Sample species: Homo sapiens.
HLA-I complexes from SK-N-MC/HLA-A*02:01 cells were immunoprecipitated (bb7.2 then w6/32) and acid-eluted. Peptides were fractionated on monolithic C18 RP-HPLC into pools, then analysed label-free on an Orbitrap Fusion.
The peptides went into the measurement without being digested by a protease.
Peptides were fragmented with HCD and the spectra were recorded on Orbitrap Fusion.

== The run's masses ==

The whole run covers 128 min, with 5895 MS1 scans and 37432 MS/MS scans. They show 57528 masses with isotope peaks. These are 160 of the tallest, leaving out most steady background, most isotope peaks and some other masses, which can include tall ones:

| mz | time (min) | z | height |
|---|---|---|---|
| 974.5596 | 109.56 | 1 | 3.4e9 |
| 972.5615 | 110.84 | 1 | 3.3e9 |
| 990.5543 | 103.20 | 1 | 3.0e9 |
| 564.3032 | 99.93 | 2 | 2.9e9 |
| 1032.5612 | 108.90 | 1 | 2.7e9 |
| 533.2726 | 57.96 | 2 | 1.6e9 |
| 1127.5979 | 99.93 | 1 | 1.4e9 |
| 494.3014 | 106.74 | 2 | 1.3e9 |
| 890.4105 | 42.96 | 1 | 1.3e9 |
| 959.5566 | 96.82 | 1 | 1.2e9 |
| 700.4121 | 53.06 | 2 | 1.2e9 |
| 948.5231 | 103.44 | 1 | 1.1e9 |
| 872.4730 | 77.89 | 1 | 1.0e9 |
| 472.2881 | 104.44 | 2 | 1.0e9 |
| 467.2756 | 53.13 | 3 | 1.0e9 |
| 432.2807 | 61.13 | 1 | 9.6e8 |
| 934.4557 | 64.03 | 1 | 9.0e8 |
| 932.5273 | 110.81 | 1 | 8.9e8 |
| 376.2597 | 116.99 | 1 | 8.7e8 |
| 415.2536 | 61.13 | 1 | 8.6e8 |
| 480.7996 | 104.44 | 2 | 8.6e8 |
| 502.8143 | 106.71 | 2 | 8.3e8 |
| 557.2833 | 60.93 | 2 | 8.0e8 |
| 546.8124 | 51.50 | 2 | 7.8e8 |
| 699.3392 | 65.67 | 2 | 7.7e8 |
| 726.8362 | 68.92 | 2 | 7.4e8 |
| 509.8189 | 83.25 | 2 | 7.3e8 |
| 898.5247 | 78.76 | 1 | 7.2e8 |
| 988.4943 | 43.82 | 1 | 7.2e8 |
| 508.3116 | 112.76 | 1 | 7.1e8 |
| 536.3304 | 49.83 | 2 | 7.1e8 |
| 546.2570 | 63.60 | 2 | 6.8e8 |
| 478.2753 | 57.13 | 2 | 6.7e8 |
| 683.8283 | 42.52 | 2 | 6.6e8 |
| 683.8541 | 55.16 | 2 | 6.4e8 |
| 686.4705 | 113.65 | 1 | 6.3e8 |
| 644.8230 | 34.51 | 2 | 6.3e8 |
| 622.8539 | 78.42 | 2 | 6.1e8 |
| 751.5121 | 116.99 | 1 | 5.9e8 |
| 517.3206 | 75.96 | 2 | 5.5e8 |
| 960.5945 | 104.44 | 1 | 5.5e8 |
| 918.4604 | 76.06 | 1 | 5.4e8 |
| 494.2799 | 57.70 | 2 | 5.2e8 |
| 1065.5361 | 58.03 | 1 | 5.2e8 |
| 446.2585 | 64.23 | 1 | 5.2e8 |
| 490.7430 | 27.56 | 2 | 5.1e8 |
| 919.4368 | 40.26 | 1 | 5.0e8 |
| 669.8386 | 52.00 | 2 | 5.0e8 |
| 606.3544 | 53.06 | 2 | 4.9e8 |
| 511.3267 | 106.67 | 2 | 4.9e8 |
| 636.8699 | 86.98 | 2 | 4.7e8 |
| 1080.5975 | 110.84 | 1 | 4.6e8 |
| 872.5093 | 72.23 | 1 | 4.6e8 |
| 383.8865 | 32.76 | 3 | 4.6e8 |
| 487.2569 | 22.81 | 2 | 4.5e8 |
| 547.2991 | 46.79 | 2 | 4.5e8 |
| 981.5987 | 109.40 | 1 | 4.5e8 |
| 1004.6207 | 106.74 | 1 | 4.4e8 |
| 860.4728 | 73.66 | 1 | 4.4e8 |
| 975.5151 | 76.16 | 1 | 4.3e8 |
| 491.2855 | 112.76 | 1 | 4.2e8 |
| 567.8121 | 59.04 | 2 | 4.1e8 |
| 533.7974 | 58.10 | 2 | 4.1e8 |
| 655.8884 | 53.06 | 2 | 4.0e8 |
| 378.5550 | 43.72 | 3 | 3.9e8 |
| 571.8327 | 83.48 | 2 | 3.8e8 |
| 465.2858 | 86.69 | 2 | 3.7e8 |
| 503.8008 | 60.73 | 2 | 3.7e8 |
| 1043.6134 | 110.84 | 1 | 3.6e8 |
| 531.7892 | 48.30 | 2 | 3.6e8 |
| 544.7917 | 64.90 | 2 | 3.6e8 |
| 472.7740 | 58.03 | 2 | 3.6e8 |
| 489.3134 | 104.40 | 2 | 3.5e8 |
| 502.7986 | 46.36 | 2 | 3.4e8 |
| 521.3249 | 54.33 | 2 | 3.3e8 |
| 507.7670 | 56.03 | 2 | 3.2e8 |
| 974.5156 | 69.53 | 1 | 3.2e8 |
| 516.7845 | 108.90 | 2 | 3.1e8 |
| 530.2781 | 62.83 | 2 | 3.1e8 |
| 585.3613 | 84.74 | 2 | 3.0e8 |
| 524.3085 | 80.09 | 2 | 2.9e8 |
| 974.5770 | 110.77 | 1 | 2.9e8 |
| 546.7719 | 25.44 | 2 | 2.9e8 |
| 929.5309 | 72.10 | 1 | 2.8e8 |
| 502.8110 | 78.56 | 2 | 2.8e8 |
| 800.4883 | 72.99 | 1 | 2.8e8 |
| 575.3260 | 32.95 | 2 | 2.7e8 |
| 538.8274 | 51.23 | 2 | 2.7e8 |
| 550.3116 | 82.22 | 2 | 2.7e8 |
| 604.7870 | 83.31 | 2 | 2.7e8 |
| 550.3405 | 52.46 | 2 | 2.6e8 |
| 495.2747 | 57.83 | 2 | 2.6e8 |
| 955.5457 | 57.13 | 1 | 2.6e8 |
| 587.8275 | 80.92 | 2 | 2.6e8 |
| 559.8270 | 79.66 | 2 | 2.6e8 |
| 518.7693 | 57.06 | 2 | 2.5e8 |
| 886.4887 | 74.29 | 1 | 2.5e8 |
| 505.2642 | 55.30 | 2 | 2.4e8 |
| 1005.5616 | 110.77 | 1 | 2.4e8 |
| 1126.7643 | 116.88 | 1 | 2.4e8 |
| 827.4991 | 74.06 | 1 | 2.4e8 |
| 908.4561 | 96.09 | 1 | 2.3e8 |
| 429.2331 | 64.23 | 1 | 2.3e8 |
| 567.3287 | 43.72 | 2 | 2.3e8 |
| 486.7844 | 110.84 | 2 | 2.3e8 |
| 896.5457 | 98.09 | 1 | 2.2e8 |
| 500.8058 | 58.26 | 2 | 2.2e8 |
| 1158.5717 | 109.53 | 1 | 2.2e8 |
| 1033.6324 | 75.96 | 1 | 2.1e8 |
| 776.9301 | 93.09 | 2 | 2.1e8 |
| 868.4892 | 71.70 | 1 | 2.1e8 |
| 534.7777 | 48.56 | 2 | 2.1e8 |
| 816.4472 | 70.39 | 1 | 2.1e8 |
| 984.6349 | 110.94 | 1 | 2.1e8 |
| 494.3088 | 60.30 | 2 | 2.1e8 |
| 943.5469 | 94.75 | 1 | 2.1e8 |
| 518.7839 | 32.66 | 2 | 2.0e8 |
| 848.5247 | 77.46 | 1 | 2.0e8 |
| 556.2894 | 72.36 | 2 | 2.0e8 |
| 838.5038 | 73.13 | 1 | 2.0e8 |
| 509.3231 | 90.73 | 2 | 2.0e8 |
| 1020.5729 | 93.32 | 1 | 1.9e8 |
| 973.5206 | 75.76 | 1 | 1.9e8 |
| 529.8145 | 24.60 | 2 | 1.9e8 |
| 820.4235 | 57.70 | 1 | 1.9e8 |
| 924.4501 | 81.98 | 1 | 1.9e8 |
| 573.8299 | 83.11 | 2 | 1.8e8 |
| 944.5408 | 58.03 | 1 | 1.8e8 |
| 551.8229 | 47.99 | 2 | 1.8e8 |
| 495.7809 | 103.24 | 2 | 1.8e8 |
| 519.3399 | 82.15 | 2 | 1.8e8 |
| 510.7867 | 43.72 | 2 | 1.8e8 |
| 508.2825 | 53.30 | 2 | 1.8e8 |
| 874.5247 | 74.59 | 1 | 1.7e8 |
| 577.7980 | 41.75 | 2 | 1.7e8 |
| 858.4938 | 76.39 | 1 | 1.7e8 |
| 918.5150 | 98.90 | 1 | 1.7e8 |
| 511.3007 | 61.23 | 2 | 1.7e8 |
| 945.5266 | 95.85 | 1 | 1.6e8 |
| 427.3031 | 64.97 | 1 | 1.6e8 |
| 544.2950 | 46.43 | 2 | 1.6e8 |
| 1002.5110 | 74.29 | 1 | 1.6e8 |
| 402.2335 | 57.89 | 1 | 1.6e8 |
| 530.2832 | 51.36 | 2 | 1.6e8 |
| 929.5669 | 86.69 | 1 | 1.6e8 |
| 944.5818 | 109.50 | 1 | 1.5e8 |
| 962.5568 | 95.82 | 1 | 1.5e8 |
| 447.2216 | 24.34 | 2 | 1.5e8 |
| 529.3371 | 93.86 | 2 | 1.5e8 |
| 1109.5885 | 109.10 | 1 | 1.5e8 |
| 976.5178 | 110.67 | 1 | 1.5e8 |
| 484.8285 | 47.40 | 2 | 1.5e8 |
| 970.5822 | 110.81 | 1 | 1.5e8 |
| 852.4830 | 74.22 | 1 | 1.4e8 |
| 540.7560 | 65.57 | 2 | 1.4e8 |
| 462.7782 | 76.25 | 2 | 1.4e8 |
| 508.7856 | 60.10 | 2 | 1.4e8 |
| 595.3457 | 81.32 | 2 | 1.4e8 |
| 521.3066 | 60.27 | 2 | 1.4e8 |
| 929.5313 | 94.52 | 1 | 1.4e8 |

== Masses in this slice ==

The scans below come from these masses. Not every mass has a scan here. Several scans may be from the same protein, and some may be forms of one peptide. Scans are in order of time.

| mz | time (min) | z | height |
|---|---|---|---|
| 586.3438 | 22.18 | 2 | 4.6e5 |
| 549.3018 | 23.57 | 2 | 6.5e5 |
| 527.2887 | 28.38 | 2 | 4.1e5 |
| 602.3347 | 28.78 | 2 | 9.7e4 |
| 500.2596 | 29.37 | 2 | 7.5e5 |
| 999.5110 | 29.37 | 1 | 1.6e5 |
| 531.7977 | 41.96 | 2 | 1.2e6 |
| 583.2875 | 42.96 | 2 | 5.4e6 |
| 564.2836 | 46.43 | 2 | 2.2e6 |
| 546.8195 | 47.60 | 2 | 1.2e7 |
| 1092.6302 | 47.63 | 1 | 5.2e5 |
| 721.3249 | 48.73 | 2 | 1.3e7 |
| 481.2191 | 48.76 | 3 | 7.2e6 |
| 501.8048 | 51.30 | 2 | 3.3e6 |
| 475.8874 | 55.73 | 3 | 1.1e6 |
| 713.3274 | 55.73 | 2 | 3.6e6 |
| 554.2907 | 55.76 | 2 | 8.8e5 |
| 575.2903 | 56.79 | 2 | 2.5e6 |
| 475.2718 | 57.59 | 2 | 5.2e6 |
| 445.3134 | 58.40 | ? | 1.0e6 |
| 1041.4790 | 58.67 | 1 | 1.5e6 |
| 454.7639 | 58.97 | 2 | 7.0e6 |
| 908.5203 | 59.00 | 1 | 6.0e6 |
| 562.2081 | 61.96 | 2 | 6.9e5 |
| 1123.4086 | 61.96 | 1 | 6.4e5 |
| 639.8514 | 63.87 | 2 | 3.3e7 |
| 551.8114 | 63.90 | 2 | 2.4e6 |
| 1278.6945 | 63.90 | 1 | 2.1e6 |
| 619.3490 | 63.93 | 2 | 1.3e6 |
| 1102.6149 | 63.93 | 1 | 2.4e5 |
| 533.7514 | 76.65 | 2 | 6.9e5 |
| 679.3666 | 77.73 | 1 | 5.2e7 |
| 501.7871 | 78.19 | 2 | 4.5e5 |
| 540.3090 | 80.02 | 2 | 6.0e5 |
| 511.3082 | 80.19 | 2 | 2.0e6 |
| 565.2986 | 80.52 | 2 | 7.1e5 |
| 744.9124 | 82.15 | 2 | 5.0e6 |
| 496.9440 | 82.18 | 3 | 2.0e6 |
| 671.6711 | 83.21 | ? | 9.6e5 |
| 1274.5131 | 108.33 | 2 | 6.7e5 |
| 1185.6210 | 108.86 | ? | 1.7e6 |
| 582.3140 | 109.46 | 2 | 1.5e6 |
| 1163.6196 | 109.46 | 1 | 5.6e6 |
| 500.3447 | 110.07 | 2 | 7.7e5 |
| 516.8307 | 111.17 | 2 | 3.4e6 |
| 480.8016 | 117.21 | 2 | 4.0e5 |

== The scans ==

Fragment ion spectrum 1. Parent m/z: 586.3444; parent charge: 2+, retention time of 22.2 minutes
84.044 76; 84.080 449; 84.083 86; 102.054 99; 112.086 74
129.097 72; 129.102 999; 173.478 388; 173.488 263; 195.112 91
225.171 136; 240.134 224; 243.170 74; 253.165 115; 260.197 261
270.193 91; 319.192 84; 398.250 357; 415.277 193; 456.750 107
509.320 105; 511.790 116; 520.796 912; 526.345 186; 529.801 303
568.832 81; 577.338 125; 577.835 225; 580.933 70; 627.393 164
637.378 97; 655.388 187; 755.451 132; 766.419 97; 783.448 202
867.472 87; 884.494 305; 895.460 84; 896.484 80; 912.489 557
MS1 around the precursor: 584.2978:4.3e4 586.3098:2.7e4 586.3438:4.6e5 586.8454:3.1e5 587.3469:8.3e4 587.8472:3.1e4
Peaks accounted for: {"520.796": "b8++", "912.489": "b7", "84.080": "imm. K-NH3", "398.250": "b3", "884.494": "a7", "260.197": "y2", "577.835": "p-NH3++", "783.448": "b6", "655.388": "b5", "526.345": "b4", "627.393": "a5", "755.451": "a6", "577.338": "p-H2O++", "511.790": "b8-H2O++", "253.165": "b2-NH3", "456.750": "b7++", "509.320": "b4-NH3", "102.054": "imm. E", "637.378": "b5-H2O", "766.419": "b6-NH3", "270.193": "b2", "895.460": "b7-NH3", "319.192": "b5-H2O++", "84.044": "imm. E-H2O", "112.086": "imm. R-NH3", "243.170": "y2-NH3"}
Likeliest peptide: RLQKEQEKL [99%]
Protein: Eukaryotic translation initiation factor 4B (EIF4B, P23588)

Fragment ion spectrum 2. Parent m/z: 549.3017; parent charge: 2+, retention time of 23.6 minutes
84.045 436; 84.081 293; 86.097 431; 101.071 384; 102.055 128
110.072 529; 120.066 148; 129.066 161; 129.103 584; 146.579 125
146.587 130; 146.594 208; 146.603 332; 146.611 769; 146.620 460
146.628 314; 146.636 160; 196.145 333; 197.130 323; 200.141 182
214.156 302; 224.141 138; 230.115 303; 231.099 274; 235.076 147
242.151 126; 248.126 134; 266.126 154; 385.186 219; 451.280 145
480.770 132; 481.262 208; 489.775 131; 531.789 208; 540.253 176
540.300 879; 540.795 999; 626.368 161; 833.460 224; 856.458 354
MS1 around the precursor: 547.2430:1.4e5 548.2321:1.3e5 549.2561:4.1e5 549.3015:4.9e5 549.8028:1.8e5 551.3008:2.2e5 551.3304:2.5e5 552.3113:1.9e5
Peaks accounted for: {"540.795": "p-NH3++", "540.300": "p-H2O++", "110.072": "imm. H", "84.045": "imm. E-H2O", "86.097": "imm. L/I", "101.071": "a1", "856.458": "y7", "230.115": "y2-H2O", "214.156": "a2", "84.081": "imm. K-NH3", "231.099": "y2-NH3", "833.460": "b7-NH3", "385.186": "y3", "481.262": "b8-NH3++", "626.368": "y5", "266.126": "internal HQ", "120.066": "y1", "224.141": "b2-H2O", "248.126": "y2", "480.770": "b8-H2O++", "489.775": "b8++", "102.055": "y1-H2O", "242.151": "b2"}
Likeliest peptide: QLTEKIHQT [99%]
Protein: Regulator of nonsense transcripts 1 (UPF1, Q92900)

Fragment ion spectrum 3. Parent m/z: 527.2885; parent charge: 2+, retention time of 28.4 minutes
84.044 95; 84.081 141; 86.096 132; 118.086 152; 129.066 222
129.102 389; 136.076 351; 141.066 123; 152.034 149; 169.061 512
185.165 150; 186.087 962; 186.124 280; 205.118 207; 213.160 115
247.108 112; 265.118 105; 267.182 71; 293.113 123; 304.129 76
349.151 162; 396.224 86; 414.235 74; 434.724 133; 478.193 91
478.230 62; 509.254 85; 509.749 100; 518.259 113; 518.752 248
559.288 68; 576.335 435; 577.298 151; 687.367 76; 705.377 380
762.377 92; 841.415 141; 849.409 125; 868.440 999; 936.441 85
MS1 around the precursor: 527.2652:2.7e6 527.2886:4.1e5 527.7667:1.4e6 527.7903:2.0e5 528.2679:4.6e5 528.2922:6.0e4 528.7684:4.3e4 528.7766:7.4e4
Peaks accounted for: {"118.086": "y1", "185.165": "a2", "841.415": "y8", "86.096": "imm. L/I", "213.160": "b2", "84.044": "imm. Q-NH3"}
Likeliest peptide: VLATQGHTQV [60%]
Protein: Ribosome biogenesis protein BOP1 (BOP1, Q14137), if the peptide is right
Likely also present: GQYEGKVSSV/2 at m/z 527.27, with b2 186.087, y2 205.118, b3 349.151, b4 478.193, y6 576.335, y7 705.377, b7 762.377, b8 849.409, y8 868.440, b9 936.441

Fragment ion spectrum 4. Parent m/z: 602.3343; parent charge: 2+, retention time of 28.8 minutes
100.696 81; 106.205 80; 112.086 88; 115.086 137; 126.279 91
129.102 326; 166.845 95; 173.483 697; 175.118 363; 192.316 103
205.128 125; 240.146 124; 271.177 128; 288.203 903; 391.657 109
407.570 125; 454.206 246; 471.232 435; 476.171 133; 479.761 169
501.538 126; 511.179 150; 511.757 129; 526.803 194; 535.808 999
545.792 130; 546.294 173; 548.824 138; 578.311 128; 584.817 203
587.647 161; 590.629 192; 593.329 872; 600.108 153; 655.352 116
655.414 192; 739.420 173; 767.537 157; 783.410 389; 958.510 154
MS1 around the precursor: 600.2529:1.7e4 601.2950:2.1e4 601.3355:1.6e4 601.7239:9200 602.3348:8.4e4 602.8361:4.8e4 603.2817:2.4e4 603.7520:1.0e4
Peaks accounted for: none made
Likeliest peptide: no peptide assigned

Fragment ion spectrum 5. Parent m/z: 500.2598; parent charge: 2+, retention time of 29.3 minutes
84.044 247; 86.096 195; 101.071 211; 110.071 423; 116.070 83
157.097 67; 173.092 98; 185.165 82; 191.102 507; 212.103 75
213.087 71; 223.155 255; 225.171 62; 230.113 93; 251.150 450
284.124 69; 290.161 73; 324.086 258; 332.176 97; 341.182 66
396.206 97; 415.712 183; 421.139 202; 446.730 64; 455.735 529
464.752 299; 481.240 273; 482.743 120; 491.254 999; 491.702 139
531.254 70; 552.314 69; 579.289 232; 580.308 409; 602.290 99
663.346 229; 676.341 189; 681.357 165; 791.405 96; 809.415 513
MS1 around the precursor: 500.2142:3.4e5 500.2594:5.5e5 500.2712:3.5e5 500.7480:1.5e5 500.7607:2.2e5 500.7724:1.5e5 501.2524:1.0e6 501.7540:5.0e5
Peaks accounted for: {"491.254": "p-H2O++", "455.735": "b8++", "809.415": "b7", "191.102": "y2", "251.150": "b2", "110.071": "imm. H", "580.308": "b5", "481.240": "b4", "223.155": "a2", "84.044": "imm. E-H2O", "663.346": "b6-H2O", "101.071": "imm. Q", "86.096": "imm. L/I", "681.357": "b6", "173.092": "y2-H2O", "332.176": "b6-H2O++", "396.206": "b7-H2O++", "791.405": "b7-H2O", "230.113": "internal TQ", "212.103": "internal TQ-H2O", "552.314": "a5", "341.182": "b6++", "446.730": "b8-H2O++"}
Likeliest peptide: HLTEVTQTA [99%]
Protein: RCC1 and BTB domain-containing protein 1 (RCBTB1, Q8NDN9)

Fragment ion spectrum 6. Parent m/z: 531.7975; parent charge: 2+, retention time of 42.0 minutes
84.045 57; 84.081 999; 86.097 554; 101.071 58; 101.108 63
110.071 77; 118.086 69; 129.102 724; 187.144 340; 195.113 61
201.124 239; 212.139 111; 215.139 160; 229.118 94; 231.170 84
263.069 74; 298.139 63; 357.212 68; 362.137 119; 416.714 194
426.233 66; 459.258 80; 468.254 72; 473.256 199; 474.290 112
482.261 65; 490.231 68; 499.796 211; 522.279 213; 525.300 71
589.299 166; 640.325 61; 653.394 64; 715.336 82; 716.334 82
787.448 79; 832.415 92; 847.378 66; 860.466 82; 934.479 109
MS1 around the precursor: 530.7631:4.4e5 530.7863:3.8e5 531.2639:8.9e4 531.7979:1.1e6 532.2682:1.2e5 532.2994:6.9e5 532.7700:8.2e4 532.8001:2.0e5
Peaks accounted for: {"84.081": "imm. K-NH3", "86.097": "imm. L/I", "499.796": "p-CH4SO++", "473.256": "b8++", "416.714": "b7++", "589.299": "b5", "362.137": "internal M[Oxidation]DV", "474.290": "y4", "212.139": "b2-CH4SO", "934.479": "y8", "832.415": "b7", "231.170": "y2", "787.448": "y7", "525.300": "b5-CH4SO", "118.086": "y1", "490.231": "b4", "357.212": "internal KDL", "426.233": "b4-CH4SO", "653.394": "b6-CH4SO", "101.108": "a1"}
Likeliest peptide: KM[Oxidation]DVVKDLV [99%]
Protein: Protein SCAI (SCAI, Q8N9R8)

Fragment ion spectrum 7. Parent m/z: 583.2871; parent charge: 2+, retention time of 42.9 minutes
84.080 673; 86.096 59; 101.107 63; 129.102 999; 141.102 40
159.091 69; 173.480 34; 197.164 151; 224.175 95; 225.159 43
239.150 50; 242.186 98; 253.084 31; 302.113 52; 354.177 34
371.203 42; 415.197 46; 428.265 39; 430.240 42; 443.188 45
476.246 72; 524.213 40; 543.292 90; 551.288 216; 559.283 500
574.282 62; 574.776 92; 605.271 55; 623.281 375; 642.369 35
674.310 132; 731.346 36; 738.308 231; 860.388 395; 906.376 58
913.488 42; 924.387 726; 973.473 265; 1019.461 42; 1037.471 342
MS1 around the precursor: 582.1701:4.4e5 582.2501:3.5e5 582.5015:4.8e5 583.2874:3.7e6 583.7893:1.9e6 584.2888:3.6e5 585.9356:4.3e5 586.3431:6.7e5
Peaks accounted for: {"924.387": "y7", "84.080": "imm. K-NH3", "559.283": "y5-CH4SO", "860.388": "y7-CH4SO", "623.281": "y5", "1037.471": "y8", "973.473": "y8-CH4SO", "738.308": "y6", "551.288": "p-CH4SO++", "674.310": "y6-CH4SO", "242.186": "b2", "224.175": "b2-H2O", "574.776": "p-NH3++", "543.292": "b4", "159.091": "imm. W", "101.107": "a1", "574.282": "p-H2O++", "86.096": "imm. L/I", "906.376": "y7-H2O", "605.271": "y5-H2O", "302.113": "internal WD", "415.197": "internal LWD", "225.159": "b2-NH3", "1019.461": "y8-H2O", "913.488": "b7", "371.203": "internal DVR", "524.213": "y4", "428.265": "b3", "253.084": "y2"}
Likeliest peptide: KLWDVRDSM[Oxidation] [99%]
Protein: Guanine nucleotide-binding protein G(I)/G(S)/G(T) subunit beta-2 (GNB2, P62879)

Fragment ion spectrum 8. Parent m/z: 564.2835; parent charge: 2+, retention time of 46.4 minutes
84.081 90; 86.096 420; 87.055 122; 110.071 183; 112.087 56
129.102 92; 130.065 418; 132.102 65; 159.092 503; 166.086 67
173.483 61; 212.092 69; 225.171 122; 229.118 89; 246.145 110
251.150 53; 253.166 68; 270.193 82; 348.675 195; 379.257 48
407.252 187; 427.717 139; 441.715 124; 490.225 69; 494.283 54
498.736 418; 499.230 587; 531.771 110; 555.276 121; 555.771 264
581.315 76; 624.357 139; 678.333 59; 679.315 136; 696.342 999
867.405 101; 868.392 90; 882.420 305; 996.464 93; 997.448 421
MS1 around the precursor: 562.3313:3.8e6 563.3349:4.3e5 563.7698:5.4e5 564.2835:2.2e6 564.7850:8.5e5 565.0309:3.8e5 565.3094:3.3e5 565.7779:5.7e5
Peaks accounted for: {"696.342": "b6", "159.092": "imm. W", "86.096": "imm. L/I", "498.736": "b8++", "882.420": "b7", "555.771": "p-NH3++", "348.675": "b6++", "407.252": "b3", "110.071": "imm. H", "679.315": "b6-NH3", "441.715": "b7++", "87.055": "imm. N", "555.276": "p-H2O++", "246.145": "y2", "996.464": "b8", "229.118": "y2-NH3", "270.193": "b2", "581.315": "b5", "490.225": "b8-NH3++", "253.166": "b2-NH3", "132.102": "y1", "678.333": "b6-H2O", "112.087": "imm. R-NH3", "494.283": "b4", "251.150": "internal LH", "379.257": "a3"}
Likeliest peptide: RLHSSDWNL [99%]
Protein: UPF0739 protein C1orf74 (C1orf74, Q96LT6)

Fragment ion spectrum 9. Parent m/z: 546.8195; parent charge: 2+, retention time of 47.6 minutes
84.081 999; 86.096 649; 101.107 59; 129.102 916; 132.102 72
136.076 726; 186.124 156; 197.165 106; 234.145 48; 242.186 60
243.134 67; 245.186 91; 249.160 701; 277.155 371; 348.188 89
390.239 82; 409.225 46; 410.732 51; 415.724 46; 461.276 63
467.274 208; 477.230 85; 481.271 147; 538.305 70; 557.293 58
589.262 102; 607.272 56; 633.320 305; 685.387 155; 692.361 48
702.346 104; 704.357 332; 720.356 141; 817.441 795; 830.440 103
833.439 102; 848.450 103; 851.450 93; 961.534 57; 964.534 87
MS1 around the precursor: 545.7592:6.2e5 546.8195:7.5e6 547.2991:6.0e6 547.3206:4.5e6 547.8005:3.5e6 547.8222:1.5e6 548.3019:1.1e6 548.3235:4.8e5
Peaks accounted for: {"84.081": "imm. K-NH3", "136.076": "imm. Y", "86.096": "imm. L/I", "685.387": "b6", "481.271": "b8++", "830.440": "b7-H2O", "848.450": "b7", "833.439": "y7-H2O", "851.450": "y7", "245.186": "y2", "964.534": "y8", "390.239": "y3-H2O", "132.102": "y1", "538.305": "p-NH3++", "242.186": "b2", "101.107": "a1", "557.293": "b5", "961.534": "b8", "415.724": "b7-H2O++"}
Likeliest peptide: KLEEGKYLI [99%]
Protein: Eukaryotic translation initiation factor 3 subunit D (EIF3D, O15371)

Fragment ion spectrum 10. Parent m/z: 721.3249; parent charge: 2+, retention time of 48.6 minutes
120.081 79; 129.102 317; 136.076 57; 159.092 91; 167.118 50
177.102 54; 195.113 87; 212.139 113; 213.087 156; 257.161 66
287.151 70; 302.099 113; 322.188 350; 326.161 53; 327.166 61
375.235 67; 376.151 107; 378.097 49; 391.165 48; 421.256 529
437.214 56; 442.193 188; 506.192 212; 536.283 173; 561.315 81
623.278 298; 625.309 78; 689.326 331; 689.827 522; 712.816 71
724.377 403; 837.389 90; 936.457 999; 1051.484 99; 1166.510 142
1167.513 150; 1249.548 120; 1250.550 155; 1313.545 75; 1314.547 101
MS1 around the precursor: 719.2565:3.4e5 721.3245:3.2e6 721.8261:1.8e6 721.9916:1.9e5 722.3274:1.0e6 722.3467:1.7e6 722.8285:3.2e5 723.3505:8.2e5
Peaks accounted for: {"936.457": "y7", "689.827": "p-CH4SO++ isotope", "724.377": "y5", "689.326": "p-CH4SO++", "506.192": "b4", "442.193": "b4-CH4SO", "1250.550": "y10-CH4SO isotope", "1167.513": "y9 isotope", "1166.510": "y9", "1249.548": "y10-CH4SO", "212.139": "b2-CH4SO", "376.151": "internal PDY", "1314.547": "y10 isotope", "1051.484": "y8", "159.092": "imm. W", "561.315": "y4", "1313.545": "y10", "712.816": "p-NH3++", "375.235": "y3", "327.166": "b3-CH4SO", "136.076": "imm. Y", "378.097": "internal M[Oxidation]DD", "391.165": "b3"}
Likeliest peptide: KM[Oxidation]DDPDYWRTV [99%]
Protein: Ribosome biogenesis protein BOP1 (BOP1, Q14137)

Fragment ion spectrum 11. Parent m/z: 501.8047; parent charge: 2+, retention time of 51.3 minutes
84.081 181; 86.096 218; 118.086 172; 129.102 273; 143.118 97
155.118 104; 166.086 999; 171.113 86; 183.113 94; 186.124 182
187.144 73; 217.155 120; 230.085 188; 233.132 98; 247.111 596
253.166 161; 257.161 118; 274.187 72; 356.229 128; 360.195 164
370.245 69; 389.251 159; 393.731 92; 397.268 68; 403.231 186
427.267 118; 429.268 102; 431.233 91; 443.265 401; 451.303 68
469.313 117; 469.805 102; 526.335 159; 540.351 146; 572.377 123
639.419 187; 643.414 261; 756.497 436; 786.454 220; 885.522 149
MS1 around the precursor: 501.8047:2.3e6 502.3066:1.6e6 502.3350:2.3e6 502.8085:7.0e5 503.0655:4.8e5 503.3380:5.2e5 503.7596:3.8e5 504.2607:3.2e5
Peaks accounted for: {"247.111": "b2", "756.497": "y8", "443.265": "b9++", "643.414": "y7", "786.454": "b8", "86.096": "imm. L/I", "186.124": "internal GK", "84.081": "imm. K-NH3", "118.086": "y1", "360.195": "b3", "885.522": "b9", "356.229": "internal AGKV", "572.377": "y6", "217.155": "y2", "257.161": "internal AGK", "469.805": "p-CH4SO++", "143.118": "internal VA-CO", "183.113": "b2-CH4SO", "393.731": "b8++", "431.233": "b4", "171.113": "internal VA", "370.245": "internal IAGK"}
Likeliest peptide: VM[Oxidation]IAGKVAVV [99%]
Protein: Adenosylhomocysteinase (AHCY, P23526)

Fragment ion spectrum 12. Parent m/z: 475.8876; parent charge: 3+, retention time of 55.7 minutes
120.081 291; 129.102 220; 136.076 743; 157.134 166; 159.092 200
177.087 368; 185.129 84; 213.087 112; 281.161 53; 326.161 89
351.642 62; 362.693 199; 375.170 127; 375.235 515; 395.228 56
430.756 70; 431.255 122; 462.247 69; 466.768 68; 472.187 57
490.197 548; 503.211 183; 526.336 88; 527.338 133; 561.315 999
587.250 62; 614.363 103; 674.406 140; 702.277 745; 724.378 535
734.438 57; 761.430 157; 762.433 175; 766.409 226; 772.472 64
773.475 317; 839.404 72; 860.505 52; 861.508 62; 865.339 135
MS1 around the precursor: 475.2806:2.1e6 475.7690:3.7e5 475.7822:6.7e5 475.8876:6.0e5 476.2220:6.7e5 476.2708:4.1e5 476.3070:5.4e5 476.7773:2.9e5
Against scan 10, the neutral mass is about 15.99 Da lighter. Recurring here: scan 10's y3, y4 and y5. Shifted by that mass: scan 10's b3 to 375.170, b4 to 490.197.
Peaks accounted for: {"561.315": "y4", "702.277": "b6", "136.076": "imm. Y", "490.197": "b4", "724.378": "y5", "375.235": "y3", "159.092": "imm. W", "362.693": "y5++", "865.339": "b7", "375.170": "b3", "213.087": "internal DP", "839.404": "y6", "587.250": "b5", "351.642": "b6++", "472.187": "b4-H2O", "281.161": "y4++"}
Likeliest peptide: KMDDPDYWRTV [99%]
Protein: Ribosome biogenesis protein BOP1 (BOP1, Q14137)

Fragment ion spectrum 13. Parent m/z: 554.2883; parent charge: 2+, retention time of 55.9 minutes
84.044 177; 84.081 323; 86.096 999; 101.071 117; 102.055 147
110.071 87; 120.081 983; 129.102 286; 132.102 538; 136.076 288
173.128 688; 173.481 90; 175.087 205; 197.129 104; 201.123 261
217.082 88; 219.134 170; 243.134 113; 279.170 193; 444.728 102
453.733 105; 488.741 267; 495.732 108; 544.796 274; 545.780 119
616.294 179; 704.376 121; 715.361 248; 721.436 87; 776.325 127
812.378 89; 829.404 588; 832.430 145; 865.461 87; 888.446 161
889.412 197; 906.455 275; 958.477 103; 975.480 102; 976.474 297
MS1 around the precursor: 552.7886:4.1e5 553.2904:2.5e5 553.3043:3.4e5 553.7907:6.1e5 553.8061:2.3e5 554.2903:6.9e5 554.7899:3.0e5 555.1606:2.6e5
Peaks accounted for: {"86.096": "imm. L/I", "120.081": "imm. F", "829.404": "b7", "132.102": "y1", "84.081": "imm. K-NH3", "976.474": "b8", "488.741": "b8++", "715.361": "b6", "279.170": "y2", "616.294": "b5", "84.044": "imm. E-H2O", "102.055": "imm. E", "545.780": "p-NH3++", "101.071": "imm. Q", "812.378": "b7-NH3"}
Likeliest peptide: KTQEEVNFL [90%]; KEQESLNFL [5%]
More than one peptide fits the precursor and some of the fragments.
Protein: Uncharacterized protein C20orf96 (C20orf96, Q9NUD7)

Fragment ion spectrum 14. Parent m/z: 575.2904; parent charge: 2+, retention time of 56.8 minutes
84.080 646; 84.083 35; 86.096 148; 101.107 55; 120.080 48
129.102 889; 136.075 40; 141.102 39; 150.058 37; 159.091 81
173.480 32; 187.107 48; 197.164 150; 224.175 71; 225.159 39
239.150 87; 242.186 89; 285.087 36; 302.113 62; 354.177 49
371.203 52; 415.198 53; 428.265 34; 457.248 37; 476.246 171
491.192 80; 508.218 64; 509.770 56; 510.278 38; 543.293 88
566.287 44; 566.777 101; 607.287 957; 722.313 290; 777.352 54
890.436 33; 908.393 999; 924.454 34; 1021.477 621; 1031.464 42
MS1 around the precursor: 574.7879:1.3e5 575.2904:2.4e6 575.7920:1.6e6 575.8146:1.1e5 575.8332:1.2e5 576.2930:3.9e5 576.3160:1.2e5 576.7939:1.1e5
Against scan 7, this peptide measures about 15.99 Da lighter. Shared peaks include scan 7's b2, b3 and b4. Moved by the same mass: scan 7's y4 to 508.218, y5 to 607.287, y6 to 722.313, y7 to 908.393, y8 to 1021.477.
Peaks accounted for: {"908.393": "y7", "607.287": "y5", "84.080": "imm. K-NH3", "1021.477": "y8", "722.313": "y6", "86.096": "imm. L/I", "566.777": "p-NH3++", "242.186": "b2", "543.293": "b4", "159.091": "imm. W", "491.192": "y4-NH3", "224.175": "b2-H2O", "508.218": "y4", "302.113": "internal WD", "101.107": "a1", "415.198": "internal LWD", "371.203": "internal DVR", "566.287": "p-H2O++", "225.159": "b2-NH3", "457.248": "b7++", "150.058": "y1", "428.265": "b3"}
Likeliest peptide: KLWDVRDSM [98%]
Protein: Guanine nucleotide-binding protein G(I)/G(S)/G(T) subunit beta-2 (GNB2, P62879)

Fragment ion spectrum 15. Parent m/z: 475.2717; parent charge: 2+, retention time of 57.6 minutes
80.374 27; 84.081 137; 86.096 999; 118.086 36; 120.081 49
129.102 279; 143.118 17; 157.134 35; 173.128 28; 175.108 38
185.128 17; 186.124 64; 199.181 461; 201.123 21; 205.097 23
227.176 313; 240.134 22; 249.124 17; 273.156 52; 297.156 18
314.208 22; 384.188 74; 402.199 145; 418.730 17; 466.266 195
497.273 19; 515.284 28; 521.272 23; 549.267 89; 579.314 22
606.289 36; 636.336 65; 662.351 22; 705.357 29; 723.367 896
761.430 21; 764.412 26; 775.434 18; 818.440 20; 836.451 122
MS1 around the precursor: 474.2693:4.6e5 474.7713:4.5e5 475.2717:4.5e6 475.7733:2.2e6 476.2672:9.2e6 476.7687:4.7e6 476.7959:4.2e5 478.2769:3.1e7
Peaks accounted for: {"86.096": "imm. L/I", "723.367": "y7", "199.181": "a2", "227.176": "b2", "466.266": "p-H2O++", "402.199": "internal SGKE", "84.081": "imm. K-NH3", "836.451": "y8", "636.336": "y6", "186.124": "internal GK", "273.156": "internal SGK", "120.081": "imm. F", "175.108": "y2", "118.086": "y1", "705.357": "y7-H2O", "173.128": "internal LS-CO", "205.097": "internal FG", "579.314": "y5", "314.208": "b3", "201.123": "internal LS", "818.440": "y8-H2O", "775.434": "b7", "418.730": "y8++"}
Likeliest peptide: ILSGKEFGV [99%]
Protein: Phosphorylase b kinase regulatory subunit alpha, liver isoform (PHKA2, P46019) (or a close relative)

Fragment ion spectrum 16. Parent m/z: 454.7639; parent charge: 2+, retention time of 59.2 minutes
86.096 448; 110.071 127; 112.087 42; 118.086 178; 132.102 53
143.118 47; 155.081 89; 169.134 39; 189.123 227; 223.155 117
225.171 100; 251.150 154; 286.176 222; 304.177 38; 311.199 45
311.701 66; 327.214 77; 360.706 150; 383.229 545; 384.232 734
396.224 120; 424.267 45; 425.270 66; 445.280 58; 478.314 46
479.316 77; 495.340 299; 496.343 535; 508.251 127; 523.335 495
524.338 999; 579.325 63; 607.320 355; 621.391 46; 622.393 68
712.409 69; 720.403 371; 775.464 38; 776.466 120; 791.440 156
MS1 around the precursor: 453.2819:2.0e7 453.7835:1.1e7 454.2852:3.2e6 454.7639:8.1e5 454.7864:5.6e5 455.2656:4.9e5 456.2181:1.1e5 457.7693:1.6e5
Peaks accounted for: {"86.096": "imm. L/I", "720.403": "b7", "607.320": "b6", "189.123": "y2", "118.086": "y1", "791.440": "b8", "251.150": "b2", "360.706": "b7++", "508.251": "b5", "110.071": "imm. H", "396.224": "b8++", "223.155": "a2", "579.325": "a6", "304.177": "b3-H2O"}
Likeliest peptide: HLAGEVLAV [99%]
Protein: UPF0739 protein C1orf74 (C1orf74, Q96LT6)
Likely also present: RLGPVPPGL/2 at m/z 453.28, with y1 132.102, y3 286.176, b3 327.214, y4 383.229, b4 424.267, b5 523.335

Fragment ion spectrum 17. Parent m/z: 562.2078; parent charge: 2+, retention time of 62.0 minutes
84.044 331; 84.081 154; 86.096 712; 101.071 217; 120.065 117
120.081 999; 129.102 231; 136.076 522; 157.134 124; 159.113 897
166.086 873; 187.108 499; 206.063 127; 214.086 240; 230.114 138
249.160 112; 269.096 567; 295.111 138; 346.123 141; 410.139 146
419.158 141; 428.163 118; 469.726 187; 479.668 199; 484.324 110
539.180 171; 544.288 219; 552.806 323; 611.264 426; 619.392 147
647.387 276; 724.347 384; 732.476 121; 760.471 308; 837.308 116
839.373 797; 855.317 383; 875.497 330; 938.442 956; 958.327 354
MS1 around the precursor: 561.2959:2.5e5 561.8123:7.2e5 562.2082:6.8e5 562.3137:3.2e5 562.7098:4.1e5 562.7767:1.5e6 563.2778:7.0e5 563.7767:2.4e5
Peaks accounted for: {"120.081": "imm. F", "166.086": "y1", "269.096": "y2", "855.317": "b7", "958.327": "b8", "84.044": "imm. E-H2O", "101.071": "imm. Q", "539.180": "b4", "410.139": "b3", "295.111": "b2", "837.308": "b7-H2O"}
Likeliest peptide: FM[Oxidation]DESTQCF [99%]
Protein: Kinetochore-associated protein DSN1 homolog (DSN1, Q9H410)
Likely also present: RLITYLDQT/2 at m/z 561.81, with y1 120.065, b4 484.324, b5 647.387, b6 760.471, b7 875.497

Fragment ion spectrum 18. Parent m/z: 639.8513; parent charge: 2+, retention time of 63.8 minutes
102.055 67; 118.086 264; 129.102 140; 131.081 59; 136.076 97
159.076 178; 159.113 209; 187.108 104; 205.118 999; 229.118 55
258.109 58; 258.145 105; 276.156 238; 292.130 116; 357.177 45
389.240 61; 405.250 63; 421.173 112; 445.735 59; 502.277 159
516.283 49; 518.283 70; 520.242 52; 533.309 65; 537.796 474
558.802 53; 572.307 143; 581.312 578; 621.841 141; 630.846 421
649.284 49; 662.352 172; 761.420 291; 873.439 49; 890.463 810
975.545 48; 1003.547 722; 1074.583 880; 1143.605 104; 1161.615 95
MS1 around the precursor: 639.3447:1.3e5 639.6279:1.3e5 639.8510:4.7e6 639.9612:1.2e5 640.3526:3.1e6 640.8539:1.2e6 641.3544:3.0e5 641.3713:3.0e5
Peaks accounted for: {"205.118": "y2", "1074.583": "b9", "890.463": "b7", "1003.547": "b8", "581.312": "b10++", "537.796": "b9++", "630.846": "p-H2O++", "761.420": "b6", "118.086": "y1", "276.156": "y3", "159.076": "internal AS", "662.352": "b5", "502.277": "b8++", "572.307": "b10-H2O++", "292.130": "internal YQ", "421.173": "internal YQE", "258.145": "y3-H2O", "1143.605": "b10-H2O", "187.108": "y2-H2O", "136.076": "imm. Y", "1161.615": "b10", "518.283": "y5", "102.055": "imm. E", "533.309": "b4", "405.250": "b3", "389.240": "y4", "131.081": "internal AS-CO", "445.735": "b7++", "258.109": "internal QE", "229.118": "internal EV", "520.242": "internal YQEV", "516.283": "b4-NH3", "873.439": "b7-NH3", "357.177": "internal QEV"}
Likeliest peptide: KLYQEVEIASV [99%]
Protein: Regulator of nonsense transcripts 1 (UPF1, Q92900)

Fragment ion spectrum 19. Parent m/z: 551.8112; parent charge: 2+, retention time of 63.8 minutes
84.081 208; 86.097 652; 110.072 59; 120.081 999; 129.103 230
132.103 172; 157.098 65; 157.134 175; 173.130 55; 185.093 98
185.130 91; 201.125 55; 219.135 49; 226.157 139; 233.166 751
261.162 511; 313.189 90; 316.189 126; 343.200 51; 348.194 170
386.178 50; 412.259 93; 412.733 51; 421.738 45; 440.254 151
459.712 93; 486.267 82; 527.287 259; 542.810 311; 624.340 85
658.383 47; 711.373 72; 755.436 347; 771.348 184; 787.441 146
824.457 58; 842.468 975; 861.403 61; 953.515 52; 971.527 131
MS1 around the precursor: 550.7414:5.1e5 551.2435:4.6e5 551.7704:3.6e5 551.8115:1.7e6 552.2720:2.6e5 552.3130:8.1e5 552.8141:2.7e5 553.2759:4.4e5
Peaks accounted for: {"120.081": "imm. F", "842.468": "y8", "233.166": "a2", "86.097": "imm. L/I", "261.162": "b2", "755.436": "y7", "542.810": "p-H2O++", "84.081": "imm. K-NH3", "132.103": "y1", "348.194": "b3", "440.254": "internal PKVD", "787.441": "b7", "226.157": "internal PK", "971.527": "b9", "316.189": "y3", "185.093": "internal SP", "412.259": "internal SPKV", "313.189": "internal SPK", "624.340": "internal PKVDPS", "486.267": "b9++", "157.098": "internal SP-CO", "824.457": "y8-H2O", "201.125": "y2-H2O", "953.515": "b9-H2O", "343.200": "internal KVD", "412.733": "y8-H2O++", "219.135": "y2", "658.383": "y6", "421.738": "y8++"}
Likeliest peptide: FLSPKVDPSL [99%]
Protein: Protein RER1 (RER1, O15258)

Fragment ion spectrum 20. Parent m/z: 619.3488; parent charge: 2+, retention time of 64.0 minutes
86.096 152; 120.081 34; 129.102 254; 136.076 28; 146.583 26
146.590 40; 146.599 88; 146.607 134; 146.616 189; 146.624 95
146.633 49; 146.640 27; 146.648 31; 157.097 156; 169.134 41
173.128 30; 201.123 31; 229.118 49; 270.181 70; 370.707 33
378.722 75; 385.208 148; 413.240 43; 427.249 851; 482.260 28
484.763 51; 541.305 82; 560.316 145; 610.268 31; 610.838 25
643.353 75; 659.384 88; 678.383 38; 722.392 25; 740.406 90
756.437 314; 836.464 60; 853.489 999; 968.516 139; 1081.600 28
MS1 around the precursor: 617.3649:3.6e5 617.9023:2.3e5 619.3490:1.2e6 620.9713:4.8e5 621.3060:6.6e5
Peaks accounted for: {"853.489": "y8", "427.249": "y8++", "756.437": "y7", "129.102": "a2", "157.097": "b2", "86.096": "imm. L/I", "385.208": "b4", "560.316": "y5", "968.516": "y9", "659.384": "y6", "541.305": "y10++", "378.722": "y7++", "270.181": "b3", "836.464": "y8-NH3", "484.763": "y9++", "229.118": "internal LD", "678.383": "b7", "201.123": "internal LD-CO", "482.260": "b5", "1081.600": "y10", "610.838": "p-NH3++"}
Likeliest peptide: GVLDPPVGNTRL [99%]
Protein: Serine/threonine-protein phosphatase 6 regulatory subunit 3 (PPP6R3, Q5H9R7)

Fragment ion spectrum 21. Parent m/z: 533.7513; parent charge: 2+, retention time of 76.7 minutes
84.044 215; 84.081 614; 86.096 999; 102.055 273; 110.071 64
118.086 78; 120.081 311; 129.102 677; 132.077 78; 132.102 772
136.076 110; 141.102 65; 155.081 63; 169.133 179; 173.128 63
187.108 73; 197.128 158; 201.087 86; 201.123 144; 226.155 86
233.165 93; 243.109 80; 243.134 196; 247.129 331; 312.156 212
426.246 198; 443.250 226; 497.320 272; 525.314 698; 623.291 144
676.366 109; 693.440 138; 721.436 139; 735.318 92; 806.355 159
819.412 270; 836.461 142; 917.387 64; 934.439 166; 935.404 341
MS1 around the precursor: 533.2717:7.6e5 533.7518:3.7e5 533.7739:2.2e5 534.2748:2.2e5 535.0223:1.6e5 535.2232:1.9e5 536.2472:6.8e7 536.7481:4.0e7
Peaks accounted for: {"86.096": "imm. L/I", "132.102": "y1", "935.404": "b8", "120.081": "imm. F", "102.055": "imm. E", "84.044": "imm. E-H2O", "243.134": "y2-H2O", "806.355": "b7", "233.165": "a2", "735.318": "b6", "917.387": "b8-H2O"}
Likeliest peptide: FLDTEEAEL [60%]
Protein: Regulator of nonsense transcripts 1 (UPF1, Q92900), if the peptide is right

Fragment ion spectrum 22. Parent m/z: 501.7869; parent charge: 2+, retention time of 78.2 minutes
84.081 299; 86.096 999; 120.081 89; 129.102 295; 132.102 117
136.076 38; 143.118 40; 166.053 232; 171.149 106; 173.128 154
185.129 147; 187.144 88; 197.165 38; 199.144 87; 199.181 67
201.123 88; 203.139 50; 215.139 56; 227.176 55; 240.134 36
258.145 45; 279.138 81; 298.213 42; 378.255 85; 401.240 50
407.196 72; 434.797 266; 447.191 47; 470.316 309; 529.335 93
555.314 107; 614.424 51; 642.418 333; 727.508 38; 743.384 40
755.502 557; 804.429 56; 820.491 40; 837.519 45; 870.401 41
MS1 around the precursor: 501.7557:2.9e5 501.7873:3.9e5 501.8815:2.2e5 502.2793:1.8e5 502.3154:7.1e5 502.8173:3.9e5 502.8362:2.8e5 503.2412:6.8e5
Peaks accounted for: {"86.096": "imm. L/I", "166.053": "y1", "171.149": "a2", "199.144": "b2", "279.138": "y2", "407.196": "y4", "804.429": "y8", "215.139": "y2-CH4SO", "837.519": "b9", "820.491": "b9-NH3"}
Likeliest peptide: VVIGNIGALM[Oxidation] [90%]
Protein: Interferon alpha-inducible protein 6 (IFI6, P09912)

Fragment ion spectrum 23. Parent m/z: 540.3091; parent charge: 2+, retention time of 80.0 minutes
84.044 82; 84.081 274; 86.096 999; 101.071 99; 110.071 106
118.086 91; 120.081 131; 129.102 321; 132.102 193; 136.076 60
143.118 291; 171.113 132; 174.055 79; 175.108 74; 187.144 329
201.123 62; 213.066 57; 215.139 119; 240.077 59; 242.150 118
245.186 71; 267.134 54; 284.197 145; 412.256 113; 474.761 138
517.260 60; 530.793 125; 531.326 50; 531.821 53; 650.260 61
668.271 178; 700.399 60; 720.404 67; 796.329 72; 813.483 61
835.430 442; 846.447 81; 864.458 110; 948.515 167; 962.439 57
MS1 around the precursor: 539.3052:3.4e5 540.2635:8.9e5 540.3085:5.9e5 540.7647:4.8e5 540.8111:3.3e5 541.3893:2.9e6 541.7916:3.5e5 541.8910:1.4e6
Peaks accounted for: {"86.096": "imm. L/I", "835.430": "b7", "187.144": "a2", "132.102": "y1", "948.515": "b8", "474.761": "b8++", "215.139": "b2", "245.186": "y2", "720.404": "b6", "136.076": "imm. Y"}
Likeliest peptide: TLRSYVDLL [98%]
Protein: N-alpha-acetyltransferase 15, NatA auxiliary subunit (NAA15, Q9BXJ9)

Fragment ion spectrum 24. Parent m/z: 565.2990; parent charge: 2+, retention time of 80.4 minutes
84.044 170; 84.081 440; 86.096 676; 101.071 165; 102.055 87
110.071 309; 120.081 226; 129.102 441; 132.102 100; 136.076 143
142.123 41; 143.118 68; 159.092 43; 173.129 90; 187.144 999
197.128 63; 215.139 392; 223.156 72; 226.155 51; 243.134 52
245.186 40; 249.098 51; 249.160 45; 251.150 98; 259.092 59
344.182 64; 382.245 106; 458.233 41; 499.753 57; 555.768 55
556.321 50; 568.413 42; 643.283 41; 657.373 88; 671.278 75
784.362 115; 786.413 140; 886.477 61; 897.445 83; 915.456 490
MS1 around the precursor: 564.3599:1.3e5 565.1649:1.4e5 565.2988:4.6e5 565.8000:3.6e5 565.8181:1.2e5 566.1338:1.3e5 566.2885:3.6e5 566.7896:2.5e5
Peaks accounted for: {"187.144": "a2", "86.096": "imm. L/I", "915.456": "y7", "215.139": "b2", "110.071": "imm. H", "120.081": "imm. F", "84.044": "imm. E-H2O", "101.071": "imm. Q", "786.413": "y6", "382.245": "y3", "132.102": "y1", "251.150": "internal HL", "657.373": "y5", "102.055": "imm. E", "897.445": "y7-H2O", "223.156": "internal HL-CO", "344.182": "b3", "197.128": "b2-H2O", "259.092": "internal EE", "499.753": "b8++", "243.134": "internal LE", "458.233": "y7++", "245.186": "y2"}
Likeliest peptide: TLEEFQHLL [99%]
Protein: Xaa-Pro aminopeptidase 3 (XPNPEP3, Q9NQH7)

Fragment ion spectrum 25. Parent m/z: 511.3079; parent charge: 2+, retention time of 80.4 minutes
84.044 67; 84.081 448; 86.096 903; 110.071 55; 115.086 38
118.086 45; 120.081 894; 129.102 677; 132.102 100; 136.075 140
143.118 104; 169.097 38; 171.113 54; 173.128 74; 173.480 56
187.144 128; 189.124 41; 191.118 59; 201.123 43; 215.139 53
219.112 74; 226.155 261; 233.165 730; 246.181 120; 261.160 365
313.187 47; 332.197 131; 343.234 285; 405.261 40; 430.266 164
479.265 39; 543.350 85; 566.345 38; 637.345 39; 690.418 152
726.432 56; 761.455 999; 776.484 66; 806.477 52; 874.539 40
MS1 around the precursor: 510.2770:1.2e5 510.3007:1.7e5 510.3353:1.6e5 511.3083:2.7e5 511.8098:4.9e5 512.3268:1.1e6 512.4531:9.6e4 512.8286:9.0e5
Peaks accounted for: {"761.455": "y7", "86.096": "imm. L/I", "120.081": "imm. F", "233.165": "a2", "84.081": "imm. K-NH3", "261.160": "b2", "343.234": "y3", "226.155": "internal PK", "430.266": "y4", "690.418": "y6", "332.197": "b3", "246.181": "y2", "543.350": "y5", "173.128": "internal LS-CO", "219.112": "internal AF", "191.118": "internal AF-CO", "313.187": "internal SPK", "118.086": "y1", "201.123": "internal LS", "874.539": "y8", "479.265": "b4"}
Likeliest peptide: FIAFLSPKV [99%]
Protein: Protein RER1 (RER1, O15258)

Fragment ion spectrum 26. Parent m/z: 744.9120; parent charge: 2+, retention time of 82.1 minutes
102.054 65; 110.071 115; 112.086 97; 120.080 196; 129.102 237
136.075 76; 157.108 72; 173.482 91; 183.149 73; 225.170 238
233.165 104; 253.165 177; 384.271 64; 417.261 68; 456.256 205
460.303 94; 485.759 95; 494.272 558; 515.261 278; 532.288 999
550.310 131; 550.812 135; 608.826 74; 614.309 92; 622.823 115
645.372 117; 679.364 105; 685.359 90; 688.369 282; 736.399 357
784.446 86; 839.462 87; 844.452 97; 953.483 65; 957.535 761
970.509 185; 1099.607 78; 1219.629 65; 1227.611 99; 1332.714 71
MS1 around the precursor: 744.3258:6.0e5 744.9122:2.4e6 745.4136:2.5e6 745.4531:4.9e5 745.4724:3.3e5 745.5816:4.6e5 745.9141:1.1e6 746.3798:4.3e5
Peaks accounted for: {"532.288": "b4", "957.535": "y8", "494.272": "b8++", "736.399": "p-NH3++", "515.261": "b4-NH3", "456.256": "internal DLRA", "120.080": "imm. F", "970.509": "b8-NH3", "253.165": "b2-NH3", "645.372": "b5", "622.823": "b10++", "679.364": "b11++", "1227.611": "b10-NH3", "844.452": "y7", "112.086": "imm. R-NH3", "485.759": "b8-NH3++", "614.309": "b10-NH3++", "784.446": "b6-NH3", "1332.714": "y11", "417.261": "b3", "1219.629": "y10", "102.054": "imm. E"}
Likeliest peptide: RLFDLRADQELL [70%]; RLFDLRADQELI [30%]
I/L variants: identical fragment masses.
Protein: Guanine nucleotide-binding protein G(I)/G(S)/G(T) subunit beta-2 (GNB2, P62879) (or a close relative)

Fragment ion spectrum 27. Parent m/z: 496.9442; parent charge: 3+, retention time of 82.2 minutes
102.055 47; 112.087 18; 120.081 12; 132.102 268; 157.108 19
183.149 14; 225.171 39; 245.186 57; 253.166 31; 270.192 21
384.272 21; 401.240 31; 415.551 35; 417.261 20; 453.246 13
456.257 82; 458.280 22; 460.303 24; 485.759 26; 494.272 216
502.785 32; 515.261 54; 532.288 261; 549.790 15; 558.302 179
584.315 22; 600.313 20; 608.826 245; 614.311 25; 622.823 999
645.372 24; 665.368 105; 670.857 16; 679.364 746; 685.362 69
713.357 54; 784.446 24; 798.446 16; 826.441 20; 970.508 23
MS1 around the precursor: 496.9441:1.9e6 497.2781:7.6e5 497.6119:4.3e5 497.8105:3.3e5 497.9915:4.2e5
Peaks accounted for: {"622.823": "b10++", "679.364": "b11++", "132.102": "y1", "532.288": "b4", "494.272": "b8++", "558.302": "b9++", "456.257": "internal DLRA", "245.186": "y2", "515.261": "b4-NH3", "102.055": "imm. E", "401.240": "b6++", "253.166": "b2-NH3", "485.759": "b8-NH3++", "614.311": "b10-NH3++", "645.372": "b5", "784.446": "b6-NH3", "970.508": "b8-NH3", "270.192": "b2", "417.261": "b3", "826.441": "y7-H2O", "112.087": "imm. R-NH3", "670.857": "b11-NH3++", "549.790": "b9-NH3++", "120.081": "imm. F"}
Likeliest peptide: RLFDLRADQELL [70%]; RLFDLRADQELI [30%]
I/L variants: identical fragment masses.
Protein: Guanine nucleotide-binding protein G(I)/G(S)/G(T) subunit beta-2 (GNB2, P62879) (or a close relative)

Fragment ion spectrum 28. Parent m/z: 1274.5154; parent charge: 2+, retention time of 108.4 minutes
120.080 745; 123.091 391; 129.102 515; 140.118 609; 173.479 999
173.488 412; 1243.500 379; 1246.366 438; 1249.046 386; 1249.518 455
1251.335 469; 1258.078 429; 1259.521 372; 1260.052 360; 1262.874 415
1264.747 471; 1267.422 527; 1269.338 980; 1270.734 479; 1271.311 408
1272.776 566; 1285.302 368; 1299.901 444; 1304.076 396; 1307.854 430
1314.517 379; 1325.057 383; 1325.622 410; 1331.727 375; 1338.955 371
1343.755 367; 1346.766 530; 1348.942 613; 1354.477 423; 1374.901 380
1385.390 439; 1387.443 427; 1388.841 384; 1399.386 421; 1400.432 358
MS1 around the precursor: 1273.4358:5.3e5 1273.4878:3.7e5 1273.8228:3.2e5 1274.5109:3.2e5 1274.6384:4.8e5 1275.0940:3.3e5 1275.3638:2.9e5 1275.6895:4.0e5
Peaks accounted for: none made
Likeliest peptide: no reliable match

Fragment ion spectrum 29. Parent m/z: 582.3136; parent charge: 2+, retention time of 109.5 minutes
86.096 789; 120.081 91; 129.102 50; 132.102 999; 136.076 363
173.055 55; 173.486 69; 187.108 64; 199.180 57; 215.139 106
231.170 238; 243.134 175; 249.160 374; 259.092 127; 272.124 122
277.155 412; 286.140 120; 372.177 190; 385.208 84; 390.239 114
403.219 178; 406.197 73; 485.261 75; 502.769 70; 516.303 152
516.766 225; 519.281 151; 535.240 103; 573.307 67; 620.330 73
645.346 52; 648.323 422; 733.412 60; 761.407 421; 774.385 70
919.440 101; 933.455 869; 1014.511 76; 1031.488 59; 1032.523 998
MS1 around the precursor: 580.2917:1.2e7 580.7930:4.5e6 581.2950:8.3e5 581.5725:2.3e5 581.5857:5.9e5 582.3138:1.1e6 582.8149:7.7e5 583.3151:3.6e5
Peaks accounted for: {"132.102": "y1", "1032.523": "b9", "933.455": "b8", "86.096": "imm. L/I", "648.323": "b5", "761.407": "b6", "277.155": "b2", "249.160": "a2", "136.076": "imm. Y", "231.170": "y2", "372.177": "internal IEE", "403.219": "y4", "243.134": "internal IE", "516.303": "y5", "519.281": "b4", "259.092": "internal EE", "272.124": "internal GDV", "286.140": "internal IGD", "390.239": "b3", "215.139": "internal IE-CO", "385.208": "y4-H2O", "1014.511": "b9-H2O", "485.261": "internal LIEE", "620.330": "a5", "774.385": "y7", "573.307": "p-H2O++", "733.412": "a6", "173.055": "internal GD", "645.346": "y6"}
Likeliest peptide: YLIEEIGDVL [99%]
Protein: Rho guanine nucleotide exchange factor 1 (ARHGEF1, Q92888)

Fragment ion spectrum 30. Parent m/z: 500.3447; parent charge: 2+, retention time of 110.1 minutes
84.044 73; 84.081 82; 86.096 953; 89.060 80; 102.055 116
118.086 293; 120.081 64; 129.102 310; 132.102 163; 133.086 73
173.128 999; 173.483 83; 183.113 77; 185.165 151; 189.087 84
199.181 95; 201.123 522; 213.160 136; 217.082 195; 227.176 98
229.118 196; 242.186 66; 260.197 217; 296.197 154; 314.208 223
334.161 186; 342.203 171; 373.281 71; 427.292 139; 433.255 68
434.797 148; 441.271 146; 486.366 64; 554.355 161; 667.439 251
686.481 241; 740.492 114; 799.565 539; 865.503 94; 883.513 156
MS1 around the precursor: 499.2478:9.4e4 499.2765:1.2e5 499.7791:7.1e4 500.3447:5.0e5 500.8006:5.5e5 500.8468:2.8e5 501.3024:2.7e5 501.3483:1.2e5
Peaks accounted for: {"173.128": "a2", "86.096": "imm. L/I", "799.565": "y7", "201.123": "b2", "686.481": "y6", "314.208": "b3", "260.197": "y2", "132.102": "y1", "296.197": "b3-H2O", "434.797": "b8++", "427.292": "internal ILSL", "740.492": "b7", "227.176": "internal IL", "199.181": "internal IL-CO", "84.081": "imm. K-NH3", "183.113": "b2-H2O", "373.281": "y3", "242.186": "y2-H2O", "486.366": "y4"}
Likeliest peptide: SILSLLIKL [98%]
Protein: E3 ubiquitin-protein ligase UBR3 (UBR3, Q6ZT12)
Likely also present: VLLDLISEV/2 at m/z 500.80, with y1 118.086, b2 213.160, y3 334.161, b4 441.271, b5 554.355, b6 667.439, b8 883.513

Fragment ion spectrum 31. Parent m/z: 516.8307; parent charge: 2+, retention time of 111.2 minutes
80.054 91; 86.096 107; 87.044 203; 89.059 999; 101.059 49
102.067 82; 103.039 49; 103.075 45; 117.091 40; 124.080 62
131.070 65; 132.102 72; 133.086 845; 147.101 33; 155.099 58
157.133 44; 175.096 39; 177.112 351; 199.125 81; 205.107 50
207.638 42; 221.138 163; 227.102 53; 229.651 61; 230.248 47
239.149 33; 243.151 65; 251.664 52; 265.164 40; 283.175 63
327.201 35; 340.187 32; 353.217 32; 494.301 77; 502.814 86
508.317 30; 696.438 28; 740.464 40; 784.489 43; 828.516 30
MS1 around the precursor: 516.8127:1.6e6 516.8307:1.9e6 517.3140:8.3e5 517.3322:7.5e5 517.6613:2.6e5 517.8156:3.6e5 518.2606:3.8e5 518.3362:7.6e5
Peaks accounted for: none made
Likeliest peptide: none found

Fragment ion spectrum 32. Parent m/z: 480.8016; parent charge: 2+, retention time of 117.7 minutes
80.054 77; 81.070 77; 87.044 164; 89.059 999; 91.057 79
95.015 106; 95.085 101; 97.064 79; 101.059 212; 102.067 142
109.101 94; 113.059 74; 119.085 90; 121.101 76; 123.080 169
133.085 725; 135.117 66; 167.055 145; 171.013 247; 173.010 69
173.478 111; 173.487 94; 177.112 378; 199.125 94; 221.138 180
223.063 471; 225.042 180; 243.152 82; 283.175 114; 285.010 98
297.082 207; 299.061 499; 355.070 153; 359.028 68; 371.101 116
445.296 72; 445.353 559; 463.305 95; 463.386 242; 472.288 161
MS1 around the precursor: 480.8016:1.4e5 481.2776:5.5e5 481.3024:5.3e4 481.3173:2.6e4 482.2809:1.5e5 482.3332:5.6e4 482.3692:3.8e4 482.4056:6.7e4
Peaks accounted for: none made
Likeliest peptide: not identified

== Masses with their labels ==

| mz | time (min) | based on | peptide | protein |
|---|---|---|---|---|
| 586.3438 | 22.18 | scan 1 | RLQKEQEKL | EIF4B |
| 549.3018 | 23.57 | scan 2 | QLTEKIHQT | UPF1 |
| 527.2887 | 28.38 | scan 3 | VLATQGHTQV (uncertain) | BOP1, if the peptide is right |
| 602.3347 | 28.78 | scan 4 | unassigned | - |
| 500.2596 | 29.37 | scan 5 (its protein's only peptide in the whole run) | HLTEVTQTA | RCBTB1 (rests on one peptide) |
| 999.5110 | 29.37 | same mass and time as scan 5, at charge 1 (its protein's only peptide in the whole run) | HLTEVTQTA | RCBTB1 (rests on one peptide) |
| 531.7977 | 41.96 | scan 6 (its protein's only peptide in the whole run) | KM[Oxidation]DVVKDLV | SCAI (rests on one peptide) |
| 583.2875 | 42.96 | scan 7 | KLWDVRDSM[Oxidation] | GNB2 |
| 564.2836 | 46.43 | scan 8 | RLHSSDWNL | C1orf74 |
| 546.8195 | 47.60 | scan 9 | KLEEGKYLI | EIF3D |
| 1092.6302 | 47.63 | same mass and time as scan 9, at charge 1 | KLEEGKYLI | EIF3D |
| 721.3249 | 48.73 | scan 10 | KM[Oxidation]DDPDYWRTV | BOP1 |
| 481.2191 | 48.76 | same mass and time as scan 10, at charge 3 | KM[Oxidation]DDPDYWRTV | BOP1 |
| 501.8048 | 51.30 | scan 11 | VM[Oxidation]IAGKVAVV | AHCY |
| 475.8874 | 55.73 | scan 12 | KMDDPDYWRTV | BOP1 |
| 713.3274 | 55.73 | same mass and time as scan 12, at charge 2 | KMDDPDYWRTV | BOP1 |
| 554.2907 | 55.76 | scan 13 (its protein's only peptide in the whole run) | KTQEEVNFL | C20orf96 (rests on one peptide) |
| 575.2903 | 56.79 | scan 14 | KLWDVRDSM | GNB2 |
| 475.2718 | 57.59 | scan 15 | ILSGKEFGV | PHKA2 (or a close relative) |
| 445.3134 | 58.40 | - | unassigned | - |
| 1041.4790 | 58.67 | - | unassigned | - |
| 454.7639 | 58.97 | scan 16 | HLAGEVLAV | C1orf74 |
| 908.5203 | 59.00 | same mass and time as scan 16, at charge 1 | HLAGEVLAV | C1orf74 |
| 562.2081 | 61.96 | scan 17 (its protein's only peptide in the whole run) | FM[Oxidation]DESTQCF | DSN1 (rests on one peptide) |
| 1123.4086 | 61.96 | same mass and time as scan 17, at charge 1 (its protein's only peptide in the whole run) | FM[Oxidation]DESTQCF | DSN1 (rests on one peptide) |
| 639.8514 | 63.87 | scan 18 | KLYQEVEIASV | UPF1 |
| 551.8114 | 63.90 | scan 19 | FLSPKVDPSL | RER1 |
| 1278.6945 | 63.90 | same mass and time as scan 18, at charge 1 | KLYQEVEIASV | UPF1 |
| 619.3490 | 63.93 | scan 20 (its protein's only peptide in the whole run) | GVLDPPVGNTRL | PPP6R3 (rests on one peptide) |
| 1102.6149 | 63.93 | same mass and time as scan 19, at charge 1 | FLSPKVDPSL | RER1 |
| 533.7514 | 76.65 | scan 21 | FLDTEEAEL (uncertain) | UPF1, if the peptide is right |
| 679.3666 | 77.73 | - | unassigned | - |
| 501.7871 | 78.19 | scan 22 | VVIGNIGALM[Oxidation] | IFI6 |
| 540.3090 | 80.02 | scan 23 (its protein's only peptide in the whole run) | TLRSYVDLL | NAA15 (rests on one peptide) |
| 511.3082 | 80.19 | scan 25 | FIAFLSPKV | RER1 |
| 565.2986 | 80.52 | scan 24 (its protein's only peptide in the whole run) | TLEEFQHLL | XPNPEP3 (rests on one peptide) |
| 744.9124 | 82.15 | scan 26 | RLFDLRADQELL (I or L uncertain) | GNB2 (or a close relative) |
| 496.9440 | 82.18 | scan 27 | RLFDLRADQELL (I or L uncertain) | GNB2 (or a close relative) |
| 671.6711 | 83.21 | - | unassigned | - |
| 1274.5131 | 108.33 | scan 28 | unassigned | - |
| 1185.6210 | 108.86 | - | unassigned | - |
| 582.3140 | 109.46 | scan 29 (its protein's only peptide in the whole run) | YLIEEIGDVL | ARHGEF1 (rests on one peptide) |
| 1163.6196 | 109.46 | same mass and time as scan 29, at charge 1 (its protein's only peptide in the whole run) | YLIEEIGDVL | ARHGEF1 (rests on one peptide) |
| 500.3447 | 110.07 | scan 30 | SILSLLIKL | UBR3 |
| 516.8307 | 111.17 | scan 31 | unassigned | - |
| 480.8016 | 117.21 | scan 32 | unassigned | - |

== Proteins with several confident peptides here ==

- Scans 2 and 18: 2 peptides of Regulator of nonsense transcripts 1 (UPF1, Q92900). These scans cover residues 540-548 and 827-837 of its 1129 residues. Scan 21 may belong here too.
- Scans 7, 14, 26 and 27: 2 peptides of Guanine nucleotide-binding protein G(I)/G(S)/G(T) subunit beta-2 (GNB2, P62879). These scans cover residues 209-217 and 251-262 of its 340 residues. 1 of the peptides could also come from a close relative.
- Scans 8 and 16: 2 peptides of UPF0739 protein C1orf74 (C1orf74, Q96LT6). These scans cover residues 38-46 and 161-169 of its 269 residues.
- Scans 19 and 25: 2 peptides of Protein RER1 (RER1, O15258). These scans cover residues 79-91 of its 196 residues.